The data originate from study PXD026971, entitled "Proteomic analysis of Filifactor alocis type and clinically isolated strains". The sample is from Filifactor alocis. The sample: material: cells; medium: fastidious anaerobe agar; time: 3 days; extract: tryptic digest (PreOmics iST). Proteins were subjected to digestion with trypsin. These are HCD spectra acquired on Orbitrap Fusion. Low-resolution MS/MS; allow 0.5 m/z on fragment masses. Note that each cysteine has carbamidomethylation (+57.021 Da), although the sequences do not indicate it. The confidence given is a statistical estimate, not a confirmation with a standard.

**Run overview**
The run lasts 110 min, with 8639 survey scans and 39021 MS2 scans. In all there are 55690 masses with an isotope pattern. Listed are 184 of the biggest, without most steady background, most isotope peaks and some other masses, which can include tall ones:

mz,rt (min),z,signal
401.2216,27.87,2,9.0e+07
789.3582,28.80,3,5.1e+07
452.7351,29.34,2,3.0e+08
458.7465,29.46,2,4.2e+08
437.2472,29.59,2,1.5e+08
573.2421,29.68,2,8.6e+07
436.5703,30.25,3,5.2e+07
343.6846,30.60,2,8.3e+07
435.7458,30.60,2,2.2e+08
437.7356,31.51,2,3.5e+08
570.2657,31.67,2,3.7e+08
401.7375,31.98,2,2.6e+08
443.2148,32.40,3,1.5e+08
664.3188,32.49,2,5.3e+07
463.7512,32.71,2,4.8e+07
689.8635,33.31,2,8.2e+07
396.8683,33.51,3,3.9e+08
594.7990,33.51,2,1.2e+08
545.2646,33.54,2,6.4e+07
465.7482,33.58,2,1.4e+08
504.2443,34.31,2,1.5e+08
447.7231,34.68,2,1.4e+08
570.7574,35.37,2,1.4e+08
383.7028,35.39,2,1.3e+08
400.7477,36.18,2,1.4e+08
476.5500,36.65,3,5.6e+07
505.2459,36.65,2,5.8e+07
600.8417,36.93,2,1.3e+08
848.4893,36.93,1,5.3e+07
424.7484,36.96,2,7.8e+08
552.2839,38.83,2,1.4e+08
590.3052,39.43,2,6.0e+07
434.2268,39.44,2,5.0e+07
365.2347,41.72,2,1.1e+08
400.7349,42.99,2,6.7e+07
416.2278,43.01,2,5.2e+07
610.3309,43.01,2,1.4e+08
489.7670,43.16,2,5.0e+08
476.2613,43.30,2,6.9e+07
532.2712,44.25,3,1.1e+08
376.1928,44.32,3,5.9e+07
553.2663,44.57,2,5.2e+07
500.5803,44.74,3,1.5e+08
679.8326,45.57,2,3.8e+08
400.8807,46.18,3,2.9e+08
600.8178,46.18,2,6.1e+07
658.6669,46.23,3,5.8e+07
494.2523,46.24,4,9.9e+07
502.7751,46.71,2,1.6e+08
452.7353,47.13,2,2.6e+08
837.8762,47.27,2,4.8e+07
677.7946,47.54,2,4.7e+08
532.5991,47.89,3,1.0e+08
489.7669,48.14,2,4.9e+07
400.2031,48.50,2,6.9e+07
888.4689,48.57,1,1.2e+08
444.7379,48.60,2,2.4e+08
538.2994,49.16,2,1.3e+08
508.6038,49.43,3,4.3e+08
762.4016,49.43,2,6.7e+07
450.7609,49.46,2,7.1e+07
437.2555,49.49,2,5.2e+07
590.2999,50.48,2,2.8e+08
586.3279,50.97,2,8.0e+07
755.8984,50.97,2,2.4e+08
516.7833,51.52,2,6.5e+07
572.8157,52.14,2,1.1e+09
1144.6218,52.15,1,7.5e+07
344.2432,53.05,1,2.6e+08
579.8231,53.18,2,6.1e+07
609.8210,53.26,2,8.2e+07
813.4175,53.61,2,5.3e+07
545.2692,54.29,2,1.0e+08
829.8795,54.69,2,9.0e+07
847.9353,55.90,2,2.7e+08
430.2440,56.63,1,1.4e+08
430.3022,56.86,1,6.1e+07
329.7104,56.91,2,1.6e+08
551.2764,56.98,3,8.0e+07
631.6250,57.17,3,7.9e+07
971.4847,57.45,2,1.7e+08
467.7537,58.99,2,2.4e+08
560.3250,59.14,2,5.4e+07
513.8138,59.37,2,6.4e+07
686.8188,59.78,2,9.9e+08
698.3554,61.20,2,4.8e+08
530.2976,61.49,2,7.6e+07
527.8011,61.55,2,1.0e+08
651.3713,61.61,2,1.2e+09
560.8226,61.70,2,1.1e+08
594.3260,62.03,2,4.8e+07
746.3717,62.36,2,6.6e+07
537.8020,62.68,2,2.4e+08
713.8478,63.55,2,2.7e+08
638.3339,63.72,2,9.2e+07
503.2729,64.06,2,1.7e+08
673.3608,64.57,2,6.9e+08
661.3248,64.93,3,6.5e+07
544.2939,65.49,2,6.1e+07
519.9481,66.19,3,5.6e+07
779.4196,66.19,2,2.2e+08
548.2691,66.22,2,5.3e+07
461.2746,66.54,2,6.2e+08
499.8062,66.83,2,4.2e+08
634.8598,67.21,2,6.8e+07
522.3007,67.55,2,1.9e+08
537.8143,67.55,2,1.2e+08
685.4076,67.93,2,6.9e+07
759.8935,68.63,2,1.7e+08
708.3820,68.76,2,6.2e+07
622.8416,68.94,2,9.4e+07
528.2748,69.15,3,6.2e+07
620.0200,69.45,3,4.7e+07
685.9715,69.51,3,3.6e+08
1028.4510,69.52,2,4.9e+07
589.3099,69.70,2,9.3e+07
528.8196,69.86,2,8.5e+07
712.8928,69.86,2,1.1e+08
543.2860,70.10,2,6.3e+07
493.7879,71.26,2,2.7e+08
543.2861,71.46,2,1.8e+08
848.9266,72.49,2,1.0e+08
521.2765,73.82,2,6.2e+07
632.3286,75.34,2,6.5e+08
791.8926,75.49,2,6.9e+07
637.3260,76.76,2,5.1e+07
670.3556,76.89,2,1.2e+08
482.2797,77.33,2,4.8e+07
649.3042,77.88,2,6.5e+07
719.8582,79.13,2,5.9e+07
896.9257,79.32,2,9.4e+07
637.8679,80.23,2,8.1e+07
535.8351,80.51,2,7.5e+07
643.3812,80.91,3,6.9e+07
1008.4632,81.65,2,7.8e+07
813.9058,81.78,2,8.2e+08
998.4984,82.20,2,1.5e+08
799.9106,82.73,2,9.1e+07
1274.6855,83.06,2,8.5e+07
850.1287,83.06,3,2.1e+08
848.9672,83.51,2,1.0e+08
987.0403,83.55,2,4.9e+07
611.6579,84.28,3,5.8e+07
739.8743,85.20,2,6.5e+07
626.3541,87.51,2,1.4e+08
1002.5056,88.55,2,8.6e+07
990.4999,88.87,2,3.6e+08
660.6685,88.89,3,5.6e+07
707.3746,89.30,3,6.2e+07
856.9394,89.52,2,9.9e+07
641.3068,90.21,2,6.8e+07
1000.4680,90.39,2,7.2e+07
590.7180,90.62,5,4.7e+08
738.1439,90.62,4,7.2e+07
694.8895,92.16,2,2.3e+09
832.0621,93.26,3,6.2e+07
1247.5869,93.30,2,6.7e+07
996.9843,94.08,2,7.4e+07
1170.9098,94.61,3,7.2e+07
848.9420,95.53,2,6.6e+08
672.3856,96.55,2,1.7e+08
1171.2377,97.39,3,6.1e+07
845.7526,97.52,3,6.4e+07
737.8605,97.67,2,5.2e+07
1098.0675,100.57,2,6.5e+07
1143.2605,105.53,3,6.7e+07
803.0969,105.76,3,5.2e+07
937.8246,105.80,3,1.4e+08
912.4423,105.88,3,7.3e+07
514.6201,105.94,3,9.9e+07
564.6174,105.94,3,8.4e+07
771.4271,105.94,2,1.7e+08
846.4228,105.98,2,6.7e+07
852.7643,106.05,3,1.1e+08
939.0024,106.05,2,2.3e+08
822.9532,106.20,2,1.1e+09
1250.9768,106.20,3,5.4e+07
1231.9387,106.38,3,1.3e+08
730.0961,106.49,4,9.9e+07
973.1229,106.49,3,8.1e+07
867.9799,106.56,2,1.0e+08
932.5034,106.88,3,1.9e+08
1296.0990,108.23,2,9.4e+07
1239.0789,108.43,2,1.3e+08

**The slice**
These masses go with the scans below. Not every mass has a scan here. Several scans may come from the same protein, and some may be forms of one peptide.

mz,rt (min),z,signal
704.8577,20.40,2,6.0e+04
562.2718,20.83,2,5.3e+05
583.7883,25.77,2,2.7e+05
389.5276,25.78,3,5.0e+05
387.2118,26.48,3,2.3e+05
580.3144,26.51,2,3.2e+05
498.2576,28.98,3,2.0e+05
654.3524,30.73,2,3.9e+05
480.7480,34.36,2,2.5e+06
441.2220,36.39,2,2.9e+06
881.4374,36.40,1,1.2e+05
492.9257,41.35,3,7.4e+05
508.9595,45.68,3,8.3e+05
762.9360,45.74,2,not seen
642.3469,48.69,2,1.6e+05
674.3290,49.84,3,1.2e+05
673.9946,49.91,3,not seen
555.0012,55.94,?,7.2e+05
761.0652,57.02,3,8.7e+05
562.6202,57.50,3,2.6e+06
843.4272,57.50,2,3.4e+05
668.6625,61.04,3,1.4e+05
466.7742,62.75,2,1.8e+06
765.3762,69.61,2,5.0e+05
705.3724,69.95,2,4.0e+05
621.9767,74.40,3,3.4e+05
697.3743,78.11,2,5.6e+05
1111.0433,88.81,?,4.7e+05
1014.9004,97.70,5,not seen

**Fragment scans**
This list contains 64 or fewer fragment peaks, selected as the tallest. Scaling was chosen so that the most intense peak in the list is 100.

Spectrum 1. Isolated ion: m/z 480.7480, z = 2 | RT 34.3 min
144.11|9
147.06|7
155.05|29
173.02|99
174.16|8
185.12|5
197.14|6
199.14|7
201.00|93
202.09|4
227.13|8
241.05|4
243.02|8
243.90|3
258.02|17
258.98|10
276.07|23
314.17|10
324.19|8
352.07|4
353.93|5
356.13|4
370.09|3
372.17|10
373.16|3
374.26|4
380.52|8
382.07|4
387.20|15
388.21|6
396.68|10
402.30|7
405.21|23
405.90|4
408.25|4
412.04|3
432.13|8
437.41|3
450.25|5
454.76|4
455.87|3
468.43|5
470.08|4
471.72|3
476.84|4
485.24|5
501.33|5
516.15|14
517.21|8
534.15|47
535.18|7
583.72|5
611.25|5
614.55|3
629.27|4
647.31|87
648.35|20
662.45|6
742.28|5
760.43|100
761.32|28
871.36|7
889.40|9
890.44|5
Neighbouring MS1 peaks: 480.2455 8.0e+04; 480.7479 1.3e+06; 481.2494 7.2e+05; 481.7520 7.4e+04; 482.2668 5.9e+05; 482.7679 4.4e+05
Fragment assignments: [(760.43, "y6"), (173.02, "a2"), (201.00, "b2"), (647.31, "y5"), (534.15, "y4"), (761.32, "y6 isotope"), (405.21, "y3"), (276.07, "y2"), (648.35, "y5 isotope"), (258.02, "y2-H2O"), (387.20, "y3-H2O"), (516.15, "y4-H2O"), (314.17, "b3"), (889.40, "y7"), (147.06, "y1"), (535.18, "y4 isotope"), (871.36, "y7-H2O"), (742.28, "y6-H2O"), (890.44, "y7 isotope"), (629.27, "y5-H2O"), (471.72, "precursor-H2O++")]
Match: AEILEEEK
Confidence: 99%

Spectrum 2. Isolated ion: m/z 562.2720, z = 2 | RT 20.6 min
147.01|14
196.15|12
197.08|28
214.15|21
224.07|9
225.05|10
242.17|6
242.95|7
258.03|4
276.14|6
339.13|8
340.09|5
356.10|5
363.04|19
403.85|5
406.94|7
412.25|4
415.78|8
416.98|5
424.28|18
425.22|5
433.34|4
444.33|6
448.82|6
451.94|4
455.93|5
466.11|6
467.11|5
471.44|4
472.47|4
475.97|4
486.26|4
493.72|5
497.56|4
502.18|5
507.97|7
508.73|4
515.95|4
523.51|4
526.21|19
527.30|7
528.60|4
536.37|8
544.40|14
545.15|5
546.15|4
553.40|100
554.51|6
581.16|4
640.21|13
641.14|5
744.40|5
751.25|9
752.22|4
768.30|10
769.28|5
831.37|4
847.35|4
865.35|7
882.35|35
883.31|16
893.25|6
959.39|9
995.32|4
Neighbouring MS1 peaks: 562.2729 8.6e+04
Fragment assignments: [(553.40, "precursor-H2O++"), (882.35, "y7"), (214.15, "a2"), (363.04, "y3"), (526.21, "y4"), (883.31, "y7 isotope"), (147.01, "y1"), (640.21, "y5"), (225.05, "b2-NH3"), (768.30, "y6"), (959.39, "b8-H2O"), (751.25, "y6-NH3"), (224.07, "b2-H2O"), (339.13, "b3-NH3"), (527.30, "y4 isotope"), (865.35, "y7-NH3"), (276.14, "y2"), (242.17, "b2"), (466.11, "b4-H2O"), (641.14, "y5 isotope"), (769.28, "y6 isotope"), (356.10, "b3"), (831.37, "b7-NH3"), (752.22, "y6-NH3 isotope"), (258.03, "y2-H2O"), (581.16, "b5-NH3")]
Match: QLNQNYSEK
Confidence: 99%

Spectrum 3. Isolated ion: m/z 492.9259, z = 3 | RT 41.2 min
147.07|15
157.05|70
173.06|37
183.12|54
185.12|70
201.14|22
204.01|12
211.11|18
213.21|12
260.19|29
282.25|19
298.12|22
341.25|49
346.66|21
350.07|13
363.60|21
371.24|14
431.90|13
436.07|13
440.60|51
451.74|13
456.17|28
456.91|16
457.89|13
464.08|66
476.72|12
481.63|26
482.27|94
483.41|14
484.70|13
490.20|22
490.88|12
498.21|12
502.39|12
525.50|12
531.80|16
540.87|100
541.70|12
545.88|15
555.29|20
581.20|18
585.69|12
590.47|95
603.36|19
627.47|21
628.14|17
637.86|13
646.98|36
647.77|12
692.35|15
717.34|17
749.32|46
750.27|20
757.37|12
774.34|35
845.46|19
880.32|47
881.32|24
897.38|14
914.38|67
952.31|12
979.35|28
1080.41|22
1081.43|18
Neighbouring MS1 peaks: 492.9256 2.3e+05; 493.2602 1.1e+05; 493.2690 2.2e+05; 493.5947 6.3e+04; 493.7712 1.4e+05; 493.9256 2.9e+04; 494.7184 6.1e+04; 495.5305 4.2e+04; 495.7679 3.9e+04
Fragment assignments: [(540.87, "y10++"), (590.47, "y11++"), (185.12, "b2"), (157.05, "a2"), (464.08, "y13+++"), (440.60, "y8++"), (341.25, "y3"), (880.32, "y8"), (749.32, "y7"), (646.98, "y12++"), (979.35, "y9"), (456.17, "y4"), (881.32, "y8 isotope"), (490.20, "y9++"), (298.12, "b3"), (1080.41, "y10"), (346.66, "y6++"), (750.27, "y7 isotope"), (555.29, "y5"), (1081.43, "y10 isotope"), (147.07, "y1"), (692.35, "y6"), (431.90, "y8-H2O++ or y12+++"), (498.21, "b5"), (204.01, "y2"), (502.39, "b10-H2O++")]
Match: SPIVTVMGHVDHGK
Confidence: 99%

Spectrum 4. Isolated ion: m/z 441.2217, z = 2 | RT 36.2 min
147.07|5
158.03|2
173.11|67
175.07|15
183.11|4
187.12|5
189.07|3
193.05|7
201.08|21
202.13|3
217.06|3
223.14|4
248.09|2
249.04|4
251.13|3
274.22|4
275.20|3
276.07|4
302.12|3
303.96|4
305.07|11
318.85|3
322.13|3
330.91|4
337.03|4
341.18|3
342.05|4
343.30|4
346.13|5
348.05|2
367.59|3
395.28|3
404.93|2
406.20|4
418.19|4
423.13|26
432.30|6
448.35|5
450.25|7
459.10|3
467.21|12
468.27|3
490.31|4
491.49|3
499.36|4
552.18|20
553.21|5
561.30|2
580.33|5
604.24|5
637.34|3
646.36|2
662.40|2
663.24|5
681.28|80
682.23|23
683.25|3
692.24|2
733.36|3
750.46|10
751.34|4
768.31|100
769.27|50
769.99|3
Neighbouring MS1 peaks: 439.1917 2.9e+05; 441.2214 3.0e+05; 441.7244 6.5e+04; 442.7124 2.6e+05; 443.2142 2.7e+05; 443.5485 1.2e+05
Fragment assignments: [(768.31, "y6"), (681.28, "y5"), (173.11, "a2"), (769.27, "y6 isotope"), (423.13, "y3"), (682.23, "y5 isotope"), (201.08, "b2"), (552.18, "y4"), (175.07, "y1"), (305.07, "y2-NH3"), (663.24, "y5-H2O"), (553.21, "y4 isotope"), (406.20, "y3-NH3"), (183.11, "b2-H2O"), (302.12, "a3"), (322.13, "y2"), (459.10, "b4"), (158.03, "y1-NH3")]
Match: ISEETFR
Confidence: 99%

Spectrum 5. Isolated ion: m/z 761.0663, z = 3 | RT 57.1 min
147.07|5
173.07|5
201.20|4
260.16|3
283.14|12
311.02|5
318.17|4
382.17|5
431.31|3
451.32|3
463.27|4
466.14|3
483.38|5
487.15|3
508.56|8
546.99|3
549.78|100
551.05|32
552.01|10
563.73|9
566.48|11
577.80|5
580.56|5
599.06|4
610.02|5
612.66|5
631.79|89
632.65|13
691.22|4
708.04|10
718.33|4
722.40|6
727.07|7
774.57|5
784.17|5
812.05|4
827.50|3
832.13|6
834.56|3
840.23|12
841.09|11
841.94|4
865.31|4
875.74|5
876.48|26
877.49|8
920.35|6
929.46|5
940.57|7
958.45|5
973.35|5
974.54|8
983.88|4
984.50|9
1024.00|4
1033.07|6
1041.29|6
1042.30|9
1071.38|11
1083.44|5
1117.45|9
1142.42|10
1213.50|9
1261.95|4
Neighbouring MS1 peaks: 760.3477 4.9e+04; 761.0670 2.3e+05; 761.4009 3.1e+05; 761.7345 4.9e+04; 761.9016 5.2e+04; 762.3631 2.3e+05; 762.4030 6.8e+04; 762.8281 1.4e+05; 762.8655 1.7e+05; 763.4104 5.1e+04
Fragment assignments: [(840.23, "y17++"), (984.50, "y20++"), (727.07, "y14++"), (940.57, "y19++"), (173.07, "a2"), (147.07, "y1"), (318.17, "y3"), (201.20, "b2"), (812.05, "y16++"), (431.31, "y4")]
Match: VTNSEAGGITQHIGASEVVINGK
Confidence: 99%

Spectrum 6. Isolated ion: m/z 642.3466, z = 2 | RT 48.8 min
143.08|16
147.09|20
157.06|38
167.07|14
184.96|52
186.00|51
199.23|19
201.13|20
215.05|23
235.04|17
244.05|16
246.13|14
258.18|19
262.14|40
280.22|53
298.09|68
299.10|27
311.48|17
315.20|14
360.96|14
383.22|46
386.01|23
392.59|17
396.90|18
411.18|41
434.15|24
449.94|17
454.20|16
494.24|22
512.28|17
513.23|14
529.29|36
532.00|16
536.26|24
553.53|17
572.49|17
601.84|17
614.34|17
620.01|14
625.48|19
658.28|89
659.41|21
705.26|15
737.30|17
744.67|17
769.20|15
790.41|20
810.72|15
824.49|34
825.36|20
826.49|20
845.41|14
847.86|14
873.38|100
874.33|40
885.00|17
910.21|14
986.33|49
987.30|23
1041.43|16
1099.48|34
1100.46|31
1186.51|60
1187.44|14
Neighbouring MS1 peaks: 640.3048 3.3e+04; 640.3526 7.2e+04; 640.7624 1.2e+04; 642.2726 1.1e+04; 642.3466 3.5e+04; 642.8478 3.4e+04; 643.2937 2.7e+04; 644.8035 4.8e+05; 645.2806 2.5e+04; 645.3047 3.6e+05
Fragment assignments: [(873.38, "y8"), (658.28, "y6"), (298.09, "b3"), (1186.51, "y11"), (184.96, "b2"), (986.33, "y9"), (383.22, "a4"), (411.18, "b4"), (874.33, "y8 isotope"), (262.14, "y2"), (157.06, "a2"), (1099.48, "y10"), (987.30, "y9 isotope"), (659.41, "y6 isotope"), (147.09, "y1"), (244.05, "y2-H2O"), (705.26, "b7-H2O"), (167.07, "b2-H2O"), (1187.44, "y11 isotope")]
Match: PSIISQPEAVDK
Confidence: 98%

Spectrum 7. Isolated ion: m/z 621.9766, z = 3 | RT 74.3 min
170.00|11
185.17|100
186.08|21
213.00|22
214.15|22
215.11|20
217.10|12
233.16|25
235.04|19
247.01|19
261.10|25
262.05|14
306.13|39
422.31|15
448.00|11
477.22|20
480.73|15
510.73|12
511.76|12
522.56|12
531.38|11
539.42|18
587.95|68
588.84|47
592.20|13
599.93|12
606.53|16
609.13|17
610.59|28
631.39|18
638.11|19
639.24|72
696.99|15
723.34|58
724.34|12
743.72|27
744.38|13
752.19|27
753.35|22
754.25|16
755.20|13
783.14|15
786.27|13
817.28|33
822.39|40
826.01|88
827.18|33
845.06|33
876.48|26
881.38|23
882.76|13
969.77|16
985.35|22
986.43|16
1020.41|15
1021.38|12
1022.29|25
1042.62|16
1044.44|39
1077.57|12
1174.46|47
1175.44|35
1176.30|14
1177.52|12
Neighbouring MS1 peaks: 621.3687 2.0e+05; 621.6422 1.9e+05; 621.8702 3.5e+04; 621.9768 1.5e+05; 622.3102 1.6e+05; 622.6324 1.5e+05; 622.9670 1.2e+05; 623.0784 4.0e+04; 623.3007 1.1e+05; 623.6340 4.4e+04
Fragment assignments: [(185.17, "a2"), (826.01, "y14++"), (587.95, "y10++"), (1174.46, "y10"), (306.13, "y2"), (1175.44, "y10 isotope"), (845.06, "b15++"), (752.19, "y13++"), (213.00, "b2"), (638.11, "y11++"), (539.42, "y9++"), (422.31, "b8++"), (1020.41, "y8"), (786.27, "b7"), (1077.57, "y9"), (510.73, "y8++"), (1021.38, "y8 isotope")]
Match: IVFLDTPGHEAFTEMR selected as M+1
Confidence: 99%

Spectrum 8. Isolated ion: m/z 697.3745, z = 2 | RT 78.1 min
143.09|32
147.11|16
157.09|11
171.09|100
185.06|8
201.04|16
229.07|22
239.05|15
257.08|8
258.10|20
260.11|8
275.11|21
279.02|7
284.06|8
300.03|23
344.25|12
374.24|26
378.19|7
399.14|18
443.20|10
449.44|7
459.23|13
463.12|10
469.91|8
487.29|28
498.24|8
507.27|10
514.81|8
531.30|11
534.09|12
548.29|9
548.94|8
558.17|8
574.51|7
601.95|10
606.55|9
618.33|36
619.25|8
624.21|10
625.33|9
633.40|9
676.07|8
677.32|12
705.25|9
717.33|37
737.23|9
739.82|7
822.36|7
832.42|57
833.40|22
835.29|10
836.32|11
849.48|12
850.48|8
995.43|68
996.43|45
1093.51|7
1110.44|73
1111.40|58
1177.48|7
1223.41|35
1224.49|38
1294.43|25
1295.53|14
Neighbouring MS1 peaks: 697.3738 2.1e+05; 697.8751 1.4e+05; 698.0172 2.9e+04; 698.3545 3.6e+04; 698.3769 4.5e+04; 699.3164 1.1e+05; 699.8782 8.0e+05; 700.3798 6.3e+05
Fragment assignments: [(171.09, "b2"), (1110.44, "y9"), (995.43, "y8"), (1111.40, "y9 isotope"), (832.42, "y7"), (996.43, "y8 isotope"), (717.33, "y6"), (618.33, "y5"), (1223.41, "y10"), (143.09, "a2"), (487.29, "y4"), (374.24, "y3"), (833.40, "y7 isotope"), (275.11, "y2"), (258.10, "y2-NH3"), (399.14, "b4"), (147.11, "y1"), (677.32, "b6"), (498.24, "y8++"), (619.25, "y5 isotope"), (257.08, "y2-H2O"), (284.06, "b3"), (1093.51, "y9-NH3")]
Match: VALDYDVMLVQK
Confidence: 99%

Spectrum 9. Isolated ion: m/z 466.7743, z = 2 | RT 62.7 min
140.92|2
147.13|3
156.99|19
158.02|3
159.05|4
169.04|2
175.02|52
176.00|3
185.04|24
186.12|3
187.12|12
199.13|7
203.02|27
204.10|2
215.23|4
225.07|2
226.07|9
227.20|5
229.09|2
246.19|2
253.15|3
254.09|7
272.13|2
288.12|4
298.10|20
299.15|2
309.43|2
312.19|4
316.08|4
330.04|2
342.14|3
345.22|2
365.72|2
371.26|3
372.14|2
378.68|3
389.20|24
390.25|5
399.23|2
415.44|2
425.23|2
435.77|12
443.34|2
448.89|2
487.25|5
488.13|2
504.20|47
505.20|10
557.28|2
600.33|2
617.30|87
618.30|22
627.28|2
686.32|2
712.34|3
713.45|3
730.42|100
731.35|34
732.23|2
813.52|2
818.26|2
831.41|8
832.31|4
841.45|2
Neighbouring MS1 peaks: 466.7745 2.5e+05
Fragment assignments: [(730.42, "y6"), (617.30, "y5"), (175.02, "y1 or a2"), (504.20, "y4"), (731.35, "y6 isotope"), (203.02, "b2"), (389.20, "y3"), (185.04, "b2-H2O"), (618.30, "y5 isotope"), (298.10, "b3-H2O"), (156.99, "y1-H2O"), (505.20, "y4 isotope"), (831.41, "y7"), (487.25, "y4-NH3"), (390.25, "y3 isotope"), (316.08, "b3"), (832.31, "y7 isotope"), (371.26, "y3-H2O"), (713.45, "y6-NH3"), (712.34, "y6-H2O"), (365.72, "y6++"), (627.28, "b6-H2O"), (488.13, "y4-NH3 isotope")]
Match: TTLLDTIR
Confidence: 99%

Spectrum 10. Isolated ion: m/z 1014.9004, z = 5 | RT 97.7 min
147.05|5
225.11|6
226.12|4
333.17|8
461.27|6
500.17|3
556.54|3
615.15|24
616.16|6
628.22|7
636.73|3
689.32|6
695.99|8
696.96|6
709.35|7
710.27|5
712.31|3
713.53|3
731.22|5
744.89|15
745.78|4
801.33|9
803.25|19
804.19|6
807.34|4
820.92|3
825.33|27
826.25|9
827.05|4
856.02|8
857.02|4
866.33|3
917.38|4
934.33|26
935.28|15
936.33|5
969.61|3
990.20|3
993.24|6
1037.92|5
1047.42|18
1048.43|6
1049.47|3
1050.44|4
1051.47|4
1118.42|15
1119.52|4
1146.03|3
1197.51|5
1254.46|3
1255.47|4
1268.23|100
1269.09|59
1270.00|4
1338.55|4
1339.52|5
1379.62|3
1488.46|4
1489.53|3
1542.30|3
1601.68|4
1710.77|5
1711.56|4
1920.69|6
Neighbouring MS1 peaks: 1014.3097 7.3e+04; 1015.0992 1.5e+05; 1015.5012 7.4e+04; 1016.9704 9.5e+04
Fragment assignments: none
Match: no reliable match

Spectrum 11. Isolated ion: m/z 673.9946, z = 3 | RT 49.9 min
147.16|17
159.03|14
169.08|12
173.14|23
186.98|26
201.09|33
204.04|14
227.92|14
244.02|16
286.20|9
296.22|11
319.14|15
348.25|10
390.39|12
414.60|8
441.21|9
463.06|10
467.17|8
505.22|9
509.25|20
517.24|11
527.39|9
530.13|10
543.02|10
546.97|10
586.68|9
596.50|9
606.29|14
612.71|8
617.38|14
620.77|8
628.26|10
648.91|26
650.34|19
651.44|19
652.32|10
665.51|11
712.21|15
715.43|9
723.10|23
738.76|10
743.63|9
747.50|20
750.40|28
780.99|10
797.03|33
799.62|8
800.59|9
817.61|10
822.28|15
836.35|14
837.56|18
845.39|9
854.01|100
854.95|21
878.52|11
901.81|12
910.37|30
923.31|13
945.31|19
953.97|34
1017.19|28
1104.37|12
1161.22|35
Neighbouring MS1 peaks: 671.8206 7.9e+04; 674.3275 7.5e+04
Fragment assignments: [(854.01, "y16++"), (953.97, "y18++"), (201.09, "b2"), (797.03, "y15++"), (910.37, "y17++"), (750.40, "y7"), (173.14, "a2"), (747.50, "y14++"), (509.25, "b5-H2O"), (147.16, "y1"), (822.28, "b8"), (296.22, "b3-H2O"), (463.06, "y4"), (348.25, "y3"), (527.39, "b5"), (286.20, "a3")]
Match: LSINVASHM(ox)STLTADDSNK
Confidence: 99%

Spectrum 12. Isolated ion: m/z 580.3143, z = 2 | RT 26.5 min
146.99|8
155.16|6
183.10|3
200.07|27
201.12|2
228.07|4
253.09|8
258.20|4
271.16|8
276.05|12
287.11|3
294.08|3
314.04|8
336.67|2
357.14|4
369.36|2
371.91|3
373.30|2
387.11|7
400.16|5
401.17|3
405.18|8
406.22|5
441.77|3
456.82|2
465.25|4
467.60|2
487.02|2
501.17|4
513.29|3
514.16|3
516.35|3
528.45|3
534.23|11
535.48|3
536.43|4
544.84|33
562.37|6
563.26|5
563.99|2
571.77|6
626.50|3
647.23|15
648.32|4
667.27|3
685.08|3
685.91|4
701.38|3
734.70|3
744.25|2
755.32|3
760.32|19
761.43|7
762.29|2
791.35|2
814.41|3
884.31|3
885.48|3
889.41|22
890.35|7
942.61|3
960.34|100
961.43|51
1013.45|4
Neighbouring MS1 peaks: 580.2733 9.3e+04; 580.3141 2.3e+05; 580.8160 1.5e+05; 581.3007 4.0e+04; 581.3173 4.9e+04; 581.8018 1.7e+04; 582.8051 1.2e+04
Compared with scan 1, this peptide measures about 199.13 Da heavier. Recurring here: that scan's y1, y2, y3, y4, y5, y6 and y7. Moved by the same mass: that scan's b2 to 400.16 (b4 here), b3 to 513.29 (b5 here).
Fragment assignments: [(960.34, "y8"), (961.43, "y8 isotope"), (544.84, "y9++"), (200.07, "b2"), (889.41, "y7"), (760.32, "y6"), (647.23, "y5"), (276.05, "y2"), (534.23, "y4"), (146.99, "y1"), (405.18, "y3"), (271.16, "b3"), (253.09, "b3-H2O"), (761.43, "y6 isotope"), (890.35, "y7 isotope"), (387.11, "y3-H2O"), (400.16, "b4"), (1013.45, "b9"), (648.32, "y5 isotope"), (755.32, "b7"), (513.29, "b5"), (884.31, "b8"), (183.10, "b2-NH3")]
Match: AKAEILEEEK
Confidence: 99%

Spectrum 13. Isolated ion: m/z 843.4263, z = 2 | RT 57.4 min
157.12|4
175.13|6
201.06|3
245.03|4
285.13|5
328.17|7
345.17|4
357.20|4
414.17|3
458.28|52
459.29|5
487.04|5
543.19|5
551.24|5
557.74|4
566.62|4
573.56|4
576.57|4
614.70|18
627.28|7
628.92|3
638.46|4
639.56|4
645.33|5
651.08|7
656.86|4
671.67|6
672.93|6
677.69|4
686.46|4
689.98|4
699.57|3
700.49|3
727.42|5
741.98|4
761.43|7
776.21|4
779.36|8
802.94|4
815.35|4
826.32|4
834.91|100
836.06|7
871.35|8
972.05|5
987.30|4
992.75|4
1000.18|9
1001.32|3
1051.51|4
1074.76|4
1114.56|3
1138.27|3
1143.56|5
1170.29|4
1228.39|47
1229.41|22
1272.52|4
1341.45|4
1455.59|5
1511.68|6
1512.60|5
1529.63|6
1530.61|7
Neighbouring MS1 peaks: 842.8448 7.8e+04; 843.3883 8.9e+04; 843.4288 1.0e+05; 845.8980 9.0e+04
Fragment assignments: [(458.28, "y4"), (1228.39, "b10"), (1229.41, "b10 isotope"), (614.70, "b10++"), (871.35, "b7"), (328.17, "y3-NH3"), (1529.63, "y13"), (175.13, "y1"), (1143.56, "y10"), (459.29, "y4 isotope"), (543.19, "b4"), (285.13, "b2"), (815.35, "y7"), (686.46, "y6"), (1341.45, "b11"), (1272.52, "y11"), (157.12, "y1-H2O"), (345.17, "y3"), (414.17, "b3")]
Match: RQEEAQEELDLLGR
Confidence: 99%

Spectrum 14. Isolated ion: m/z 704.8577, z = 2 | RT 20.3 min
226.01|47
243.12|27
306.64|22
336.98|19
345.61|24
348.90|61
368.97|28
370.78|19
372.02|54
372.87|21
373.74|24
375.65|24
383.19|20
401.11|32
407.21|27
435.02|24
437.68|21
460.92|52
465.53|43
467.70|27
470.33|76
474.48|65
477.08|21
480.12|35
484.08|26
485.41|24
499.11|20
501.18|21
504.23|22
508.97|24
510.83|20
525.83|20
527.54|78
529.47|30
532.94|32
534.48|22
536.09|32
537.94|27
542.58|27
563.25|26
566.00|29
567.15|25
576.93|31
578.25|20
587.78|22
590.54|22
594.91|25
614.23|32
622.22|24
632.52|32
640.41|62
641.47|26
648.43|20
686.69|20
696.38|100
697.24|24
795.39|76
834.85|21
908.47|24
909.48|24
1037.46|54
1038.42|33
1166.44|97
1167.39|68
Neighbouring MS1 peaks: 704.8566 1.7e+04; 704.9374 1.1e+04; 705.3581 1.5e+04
Fragment assignments: [(1166.44, "y9"), (795.39, "y6"), (1167.39, "y9 isotope"), (1037.46, "y8"), (372.02, "b3"), (226.01, "b2-NH3"), (1038.42, "y8 isotope"), (614.23, "b5"), (243.12, "b2"), (484.08, "b4-NH3"), (908.47, "y7"), (501.18, "b4"), (578.25, "y4-NH3")]
Match: NKEEIEAYREK
Confidence: 99%

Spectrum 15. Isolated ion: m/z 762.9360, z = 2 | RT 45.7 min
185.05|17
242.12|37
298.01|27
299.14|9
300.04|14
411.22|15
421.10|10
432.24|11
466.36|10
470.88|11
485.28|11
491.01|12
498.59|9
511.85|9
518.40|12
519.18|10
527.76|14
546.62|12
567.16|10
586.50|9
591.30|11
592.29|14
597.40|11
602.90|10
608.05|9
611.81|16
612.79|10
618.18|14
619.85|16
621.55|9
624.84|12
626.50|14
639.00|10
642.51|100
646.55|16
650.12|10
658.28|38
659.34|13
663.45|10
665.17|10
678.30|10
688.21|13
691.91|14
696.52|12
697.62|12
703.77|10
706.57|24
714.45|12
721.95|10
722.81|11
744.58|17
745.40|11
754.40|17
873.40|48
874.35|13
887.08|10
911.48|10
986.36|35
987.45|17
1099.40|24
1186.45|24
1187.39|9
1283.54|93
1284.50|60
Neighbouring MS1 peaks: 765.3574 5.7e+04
Against scan 6, this peptide measures about 241.18 Da heavier. Shared peaks include that scan's y6, y8, y9, y10 and y11.
Fragment assignments: [(642.51, "y12++"), (1283.54, "y12"), (1284.50, "y12 isotope"), (873.40, "y8"), (658.28, "y6"), (242.12, "b2"), (986.36, "y9"), (1099.40, "y10"), (1186.45, "y11"), (987.45, "y9 isotope"), (874.35, "y8 isotope"), (659.34, "y6 isotope"), (432.24, "y4"), (1187.39, "y11 isotope")]
Match: LKPSIISQPEAVDK
Confidence: 99%

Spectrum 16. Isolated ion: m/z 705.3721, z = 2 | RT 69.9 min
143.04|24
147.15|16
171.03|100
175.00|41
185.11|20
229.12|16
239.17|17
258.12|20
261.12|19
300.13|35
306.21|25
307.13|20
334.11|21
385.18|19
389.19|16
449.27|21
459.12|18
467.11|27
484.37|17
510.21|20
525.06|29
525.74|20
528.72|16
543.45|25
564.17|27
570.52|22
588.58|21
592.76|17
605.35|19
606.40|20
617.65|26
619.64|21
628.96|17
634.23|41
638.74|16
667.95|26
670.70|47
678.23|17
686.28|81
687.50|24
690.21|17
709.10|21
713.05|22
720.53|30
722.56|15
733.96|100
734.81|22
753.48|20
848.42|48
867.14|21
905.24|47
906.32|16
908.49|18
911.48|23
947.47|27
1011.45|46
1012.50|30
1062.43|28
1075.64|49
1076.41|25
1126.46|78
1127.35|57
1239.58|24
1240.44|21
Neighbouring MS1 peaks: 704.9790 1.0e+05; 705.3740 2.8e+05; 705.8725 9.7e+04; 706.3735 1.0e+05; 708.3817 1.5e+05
Against scan 8, this peptide measures about 16.00 Da heavier. The peaks in common include that scan's b2 and y1. Moved by the same mass: that scan's y5 to 634.23, y7 to 848.42, y8 to 1011.45, y9 to 1126.46, y10 to 1239.58.
Fragment assignments: [(171.03, "b2"), (1126.46, "y9"), (1127.35, "y9 isotope"), (848.42, "y7"), (905.24, "b8-H2O"), (1011.45, "y8"), (634.23, "y5"), (1012.50, "y8 isotope"), (1239.58, "y10"), (143.04, "a2"), (1240.44, "y10 isotope"), (258.12, "y2-NH3"), (147.15, "y1"), (906.32, "b8-H2O isotope")]
Match: VALDYDVM(ox)LVQK
Confidence: 99%

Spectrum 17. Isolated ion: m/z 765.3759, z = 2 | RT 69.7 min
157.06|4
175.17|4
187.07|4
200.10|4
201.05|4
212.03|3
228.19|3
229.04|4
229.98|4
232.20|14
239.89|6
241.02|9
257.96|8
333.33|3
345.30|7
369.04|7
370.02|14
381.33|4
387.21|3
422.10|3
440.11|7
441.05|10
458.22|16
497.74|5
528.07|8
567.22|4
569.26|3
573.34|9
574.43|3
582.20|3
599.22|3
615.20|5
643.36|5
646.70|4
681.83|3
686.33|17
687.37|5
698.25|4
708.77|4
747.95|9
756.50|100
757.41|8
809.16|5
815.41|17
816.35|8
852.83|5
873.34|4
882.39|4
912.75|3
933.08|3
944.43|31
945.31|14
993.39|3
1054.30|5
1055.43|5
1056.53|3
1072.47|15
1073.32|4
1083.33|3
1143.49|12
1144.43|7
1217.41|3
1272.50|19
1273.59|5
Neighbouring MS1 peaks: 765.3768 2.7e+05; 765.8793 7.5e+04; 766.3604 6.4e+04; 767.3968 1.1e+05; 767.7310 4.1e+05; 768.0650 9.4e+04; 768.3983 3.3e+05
Relative to scan 13, this peptide measures about 156.10 Da lighter. Recurring here: scan 13's y1, y3, y6, y7, y10 and y11. Shifted by that mass: scan 13's b3 to 257.96 (b2 here), b4 to 387.21 (b3 here).
Fragment assignments: [(756.50, "precursor-H2O++"), (944.43, "y8"), (1272.50, "y11"), (815.41, "y7"), (686.33, "y6"), (458.22, "y4 or b4"), (1072.47, "y9 or b9"), (232.20, "y2"), (945.31, "y8 isotope"), (370.02, "b3-NH3"), (1143.49, "y10"), (441.05, "b4-NH3"), (573.34, "y5"), (241.02, "b2-NH3"), (257.96, "b2"), (369.04, "b3-H2O"), (1144.43, "y10 isotope"), (345.30, "y3"), (239.89, "b2-H2O"), (687.37, "y6 isotope"), (1273.59, "y11 isotope"), (698.25, "b6-NH3"), (175.17, "y1"), (157.06, "y1-H2O"), (229.98, "a2"), (574.43, "y5 isotope"), (387.21, "b3"), (569.26, "b5-NH3")]
Match: QEEAQEELDLLGR
Confidence: 99%

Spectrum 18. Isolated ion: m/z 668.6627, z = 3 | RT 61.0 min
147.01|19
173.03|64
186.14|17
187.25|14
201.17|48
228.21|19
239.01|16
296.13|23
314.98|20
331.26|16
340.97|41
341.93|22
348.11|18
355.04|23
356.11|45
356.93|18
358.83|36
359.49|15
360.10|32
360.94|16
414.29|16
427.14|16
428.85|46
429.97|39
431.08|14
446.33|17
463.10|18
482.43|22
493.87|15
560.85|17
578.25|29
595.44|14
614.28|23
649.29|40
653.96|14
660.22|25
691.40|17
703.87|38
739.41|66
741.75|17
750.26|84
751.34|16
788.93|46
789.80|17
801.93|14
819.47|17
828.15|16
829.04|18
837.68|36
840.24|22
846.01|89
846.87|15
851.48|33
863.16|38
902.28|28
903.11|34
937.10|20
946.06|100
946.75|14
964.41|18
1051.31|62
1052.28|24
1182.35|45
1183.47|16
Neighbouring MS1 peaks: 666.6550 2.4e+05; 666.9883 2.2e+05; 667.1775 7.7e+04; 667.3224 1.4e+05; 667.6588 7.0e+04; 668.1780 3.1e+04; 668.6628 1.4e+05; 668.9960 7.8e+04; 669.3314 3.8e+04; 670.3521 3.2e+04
Relative to scan 11, this peptide measures about 16.00 Da lighter. Shared peaks include that scan's b2, y1, y3, y4 and y7. Moved by the same mass, divided by the ion's charge: scan 11's y14++ to 739.41, y15++ to 788.93, y16++ to 846.01, y17++ to 902.28, y18++ to 946.06.
Fragment assignments: [(946.06, "y18++"), (846.01, "y16++"), (750.26, "y7"), (739.41, "y14++"), (173.03, "a2"), (1051.31, "y10"), (201.17, "b2"), (788.93, "y15++"), (1182.35, "y11"), (649.29, "y6"), (703.87, "y13++"), (863.16, "y8"), (578.25, "y5"), (902.28, "y17++"), (660.22, "y12++"), (1052.28, "y10 isotope"), (296.13, "b3-H2O"), (147.01, "y1"), (348.11, "y3"), (463.10, "y4"), (964.41, "y9"), (829.04, "b16++"), (751.34, "y7 isotope"), (1183.47, "y11 isotope")]
Match: LSINVASHMSTLTADDSNK
Confidence: 99%

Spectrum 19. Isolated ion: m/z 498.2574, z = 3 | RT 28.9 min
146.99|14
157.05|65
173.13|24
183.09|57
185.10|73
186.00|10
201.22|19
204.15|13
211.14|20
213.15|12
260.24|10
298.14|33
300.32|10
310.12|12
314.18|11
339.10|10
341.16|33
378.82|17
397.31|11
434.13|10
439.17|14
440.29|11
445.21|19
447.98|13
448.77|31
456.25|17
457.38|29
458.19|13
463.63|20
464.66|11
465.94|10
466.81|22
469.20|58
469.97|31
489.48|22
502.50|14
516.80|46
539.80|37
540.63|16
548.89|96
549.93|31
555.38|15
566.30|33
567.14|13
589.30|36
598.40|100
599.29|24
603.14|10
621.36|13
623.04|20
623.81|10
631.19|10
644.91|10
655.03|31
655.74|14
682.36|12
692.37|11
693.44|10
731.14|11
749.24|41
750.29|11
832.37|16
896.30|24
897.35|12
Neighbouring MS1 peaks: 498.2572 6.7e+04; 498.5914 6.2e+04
Against scan 3, this peptide measures about 15.99 Da heavier. Recurring here: scan 3's b3, y1, y2, y3, y4, y5, y6 and y7. Shifted by that mass, divided by the ion's charge: scan 3's y8 to 896.30, y8++ to 448.77, y10++ to 548.89, y11++ to 598.40, y12++ to 655.03.
Fragment assignments: [(598.40, "y11++"), (548.89, "y10++"), (185.10, "b2"), (157.05, "a2"), (749.24, "y7"), (341.16, "y3"), (298.14, "b3"), (448.77, "y8++"), (655.03, "y12++"), (896.30, "y8"), (456.25, "y4"), (555.38, "y5"), (146.99, "y1"), (439.17, "y4-NH3"), (204.15, "y2"), (897.35, "y8 isotope"), (397.31, "b4"), (750.29, "y7 isotope"), (692.37, "y6")]
Match: SPIVTVM(ox)GHVDHGK
Confidence: 99%

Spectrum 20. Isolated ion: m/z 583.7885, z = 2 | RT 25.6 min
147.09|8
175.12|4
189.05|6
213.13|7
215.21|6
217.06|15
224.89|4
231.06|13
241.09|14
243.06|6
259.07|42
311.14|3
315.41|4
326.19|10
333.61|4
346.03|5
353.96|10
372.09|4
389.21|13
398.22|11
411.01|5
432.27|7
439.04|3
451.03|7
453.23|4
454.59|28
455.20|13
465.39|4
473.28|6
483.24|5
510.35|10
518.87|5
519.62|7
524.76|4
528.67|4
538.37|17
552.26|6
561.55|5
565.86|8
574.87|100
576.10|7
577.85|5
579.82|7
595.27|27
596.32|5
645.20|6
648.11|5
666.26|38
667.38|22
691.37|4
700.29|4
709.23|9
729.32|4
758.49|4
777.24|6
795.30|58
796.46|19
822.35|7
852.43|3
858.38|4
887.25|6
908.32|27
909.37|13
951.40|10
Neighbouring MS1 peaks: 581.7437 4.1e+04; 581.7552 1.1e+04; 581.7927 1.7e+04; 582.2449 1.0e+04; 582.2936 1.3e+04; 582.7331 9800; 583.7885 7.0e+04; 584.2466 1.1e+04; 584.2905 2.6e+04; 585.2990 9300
Against scan 14, the neutral mass is about 242.14 Da lighter. Shared peaks include that scan's y6 and y7. Moved by the same mass: scan 14's b4 to 259.07 (b2 here), b5 to 372.09 (b3 here).
Fragment assignments: [(574.87, "precursor-H2O++"), (795.30, "y6"), (259.07, "b2"), (666.26, "y5"), (454.59, "y7++"), (908.32, "y7"), (595.27, "y4"), (667.38, "y5 isotope"), (796.46, "y6 isotope"), (241.09, "b2-H2O"), (389.21, "y6-H2O++"), (231.06, "a2"), (909.37, "y7 isotope"), (398.22, "y6++"), (510.35, "y8-H2O++"), (353.96, "b3-H2O"), (147.09, "y1"), (432.27, "y3"), (777.24, "y6-H2O"), (596.32, "y4 isotope"), (483.24, "b4-H2O"), (333.61, "y5++"), (372.09, "b3")]
Match: EEIEAYREK
Confidence: 99%

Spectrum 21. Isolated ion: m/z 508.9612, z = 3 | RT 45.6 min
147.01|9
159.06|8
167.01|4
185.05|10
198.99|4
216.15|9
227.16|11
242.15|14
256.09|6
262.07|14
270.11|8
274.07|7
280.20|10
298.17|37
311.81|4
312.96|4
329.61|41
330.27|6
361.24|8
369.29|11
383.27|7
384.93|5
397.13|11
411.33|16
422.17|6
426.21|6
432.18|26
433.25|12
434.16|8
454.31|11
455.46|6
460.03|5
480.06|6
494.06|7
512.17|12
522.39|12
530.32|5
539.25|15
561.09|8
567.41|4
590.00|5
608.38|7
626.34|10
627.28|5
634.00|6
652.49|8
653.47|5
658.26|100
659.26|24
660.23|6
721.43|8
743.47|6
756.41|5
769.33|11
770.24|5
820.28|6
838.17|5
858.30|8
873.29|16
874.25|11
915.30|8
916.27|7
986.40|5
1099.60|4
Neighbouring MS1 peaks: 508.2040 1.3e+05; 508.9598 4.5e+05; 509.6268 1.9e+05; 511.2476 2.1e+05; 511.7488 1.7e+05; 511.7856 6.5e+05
Same neutral mass as scan 15, at another charge and at about the same time. The peaks in common include scan 15's b2, y4, y6, y8, y9 and y10.
Fragment assignments: [(658.26, "y6"), (329.61, "y6++"), (432.18, "y4"), (659.26, "y6 isotope"), (873.29, "y8"), (539.25, "b5"), (242.15, "b2"), (262.07, "y2"), (769.33, "y7-NH3"), (874.25, "y8 isotope"), (147.01, "y1"), (270.11, "b5++"), (361.24, "y3 or b7-H2O++"), (652.49, "b6"), (561.09, "y5"), (721.43, "b7-H2O"), (426.21, "b4"), (986.40, "y9"), (770.24, "y7-NH3 isotope"), (1099.60, "y10")]
Match: LKPSIISQPEAVDK
Confidence: 99%

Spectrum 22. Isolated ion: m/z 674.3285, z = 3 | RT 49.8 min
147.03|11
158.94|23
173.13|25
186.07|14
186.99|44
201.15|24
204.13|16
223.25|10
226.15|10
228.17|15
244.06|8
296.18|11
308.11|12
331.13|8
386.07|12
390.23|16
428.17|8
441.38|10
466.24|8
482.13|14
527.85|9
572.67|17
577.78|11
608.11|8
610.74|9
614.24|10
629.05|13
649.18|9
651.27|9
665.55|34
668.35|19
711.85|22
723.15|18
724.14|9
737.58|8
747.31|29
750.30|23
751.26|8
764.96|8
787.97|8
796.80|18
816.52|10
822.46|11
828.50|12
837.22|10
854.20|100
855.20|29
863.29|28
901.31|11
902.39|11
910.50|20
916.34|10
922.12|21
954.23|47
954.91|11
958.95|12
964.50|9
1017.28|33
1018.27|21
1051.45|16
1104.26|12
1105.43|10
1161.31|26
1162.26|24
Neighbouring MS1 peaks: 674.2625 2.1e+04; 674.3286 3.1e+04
Fragment assignments: [(854.20, "y16++"), (954.23, "y18++"), (747.31, "y14++"), (863.29, "y8"), (173.13, "a2"), (201.15, "b2"), (750.30, "y7"), (711.85, "y13++"), (910.50, "y17++"), (796.80, "y15++"), (1051.45, "y10"), (822.46, "b8"), (147.03, "y1"), (296.18, "b3-H2O"), (837.22, "b16++"), (649.18, "y6"), (964.50, "y9"), (428.17, "b4"), (751.26, "y7 isotope"), (244.06, "y2-NH3"), (331.13, "y3-NH3")]
Match: LSINVASHM(ox)STLTADDSNK selected as M+1
Confidence: 99%

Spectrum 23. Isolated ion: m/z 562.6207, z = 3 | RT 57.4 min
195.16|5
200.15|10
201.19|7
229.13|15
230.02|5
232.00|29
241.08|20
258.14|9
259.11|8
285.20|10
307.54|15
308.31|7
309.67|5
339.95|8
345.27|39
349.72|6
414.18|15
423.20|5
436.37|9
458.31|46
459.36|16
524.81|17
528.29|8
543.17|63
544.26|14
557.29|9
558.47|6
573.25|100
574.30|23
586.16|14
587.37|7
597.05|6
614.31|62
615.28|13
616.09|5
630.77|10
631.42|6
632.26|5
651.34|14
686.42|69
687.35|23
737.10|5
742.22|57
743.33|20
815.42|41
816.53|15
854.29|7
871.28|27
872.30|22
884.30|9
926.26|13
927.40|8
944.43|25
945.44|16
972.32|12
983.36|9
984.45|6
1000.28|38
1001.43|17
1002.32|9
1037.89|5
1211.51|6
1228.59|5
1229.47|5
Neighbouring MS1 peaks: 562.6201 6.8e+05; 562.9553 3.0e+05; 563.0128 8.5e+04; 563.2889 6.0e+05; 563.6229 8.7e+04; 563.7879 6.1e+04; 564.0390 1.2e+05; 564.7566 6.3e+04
Same neutral mass as scan 13, in a different charge state and at about the same time. The peaks in common include that scan's b3, b4, b7, b10, y3, y4, y6 and y7.
Fragment assignments: [(573.25, "y5"), (686.42, "y6"), (543.17, "b4"), (614.31, "b5"), (742.22, "b6"), (458.31, "y4"), (815.42, "y7"), (345.27, "y3"), (1000.28, "b8"), (232.00, "y2"), (871.28, "b7"), (944.43, "y8"), (687.35, "y6 isotope"), (574.30, "y5 isotope"), (743.33, "b6 isotope"), (1001.43, "b8 isotope"), (459.36, "y4 isotope"), (945.44, "y8 isotope"), (307.54, "b5++"), (414.18, "b3"), (816.53, "y7 isotope"), (544.26, "b4 isotope"), (586.16, "a5"), (615.28, "b5 isotope"), (285.20, "b2"), (557.29, "b9++"), (436.37, "b7++"), (854.29, "b7-NH3"), (1211.51, "b10-NH3"), (597.05, "b5-NH3"), (1228.59, "b10")]
Match: RQEEAQEELDLLGR
Confidence: 99%

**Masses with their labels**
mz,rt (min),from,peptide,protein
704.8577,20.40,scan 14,NKEEIEAYREK,Uncharacterized protein (D6GT57)
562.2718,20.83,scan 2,QLNQNYSEK,infB
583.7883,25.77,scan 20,EEIEAYREK,Uncharacterized protein (D6GT57)
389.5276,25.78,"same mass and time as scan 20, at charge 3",EEIEAYREK,Uncharacterized protein (D6GT57)
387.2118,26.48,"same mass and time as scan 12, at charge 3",AKAEILEEEK,Uncharacterized protein (D6GT57)
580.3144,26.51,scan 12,AKAEILEEEK,Uncharacterized protein (D6GT57)
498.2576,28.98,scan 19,SPIVTVM(ox)GHVDHGK,infB
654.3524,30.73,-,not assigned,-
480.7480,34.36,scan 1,AEILEEEK,Uncharacterized protein (D6GT57)
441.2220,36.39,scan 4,ISEETFR,Uncharacterized protein (D6GT57)
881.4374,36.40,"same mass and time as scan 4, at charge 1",ISEETFR,Uncharacterized protein (D6GT57)
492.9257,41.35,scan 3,SPIVTVMGHVDHGK,infB
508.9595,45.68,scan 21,LKPSIISQPEAVDK,infB
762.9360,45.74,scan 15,LKPSIISQPEAVDK,infB
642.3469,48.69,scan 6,PSIISQPEAVDK,infB
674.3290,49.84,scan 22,LSINVASHM(ox)STLTADDSNK selected as M+1,infB
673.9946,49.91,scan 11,LSINVASHM(ox)STLTADDSNK,infB
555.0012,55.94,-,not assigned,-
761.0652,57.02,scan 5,VTNSEAGGITQHIGASEVVINGK,infB
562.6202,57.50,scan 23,RQEEAQEELDLLGR,Uncharacterized protein (D6GT57)
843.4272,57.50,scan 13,RQEEAQEELDLLGR,Uncharacterized protein (D6GT57)
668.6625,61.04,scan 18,LSINVASHMSTLTADDSNK,infB
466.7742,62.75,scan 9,TTLLDTIR,infB
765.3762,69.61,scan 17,QEEAQEELDLLGR,Uncharacterized protein (D6GT57)
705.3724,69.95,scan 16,VALDYDVM(ox)LVQK,infB
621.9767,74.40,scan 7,IVFLDTPGHEAFTEMR selected as M+1,infB
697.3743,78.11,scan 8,VALDYDVMLVQK,infB
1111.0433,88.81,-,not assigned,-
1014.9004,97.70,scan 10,not assigned,-

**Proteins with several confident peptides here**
- Scans 1, 4, 12, 13, 14, 17, 20 and 23: 7 peptides of Uncharacterized protein (HMPREF0389_01295, D6GT57). These scans cover residues 21-34, 51-71 and 95-101 of its 109 residues.
- Scans 2, 3, 5, 6, 7, 8, 9, 11, 15, 16, 18, 19, 21 and 22: 9 peptides of Translation initiation factor IF-2 (infB, D6GRX2). These scans cover residues 27-45, 70-78, 93-106, 228-239, 262-283, 287-309 and 311-326 of its 759 residues.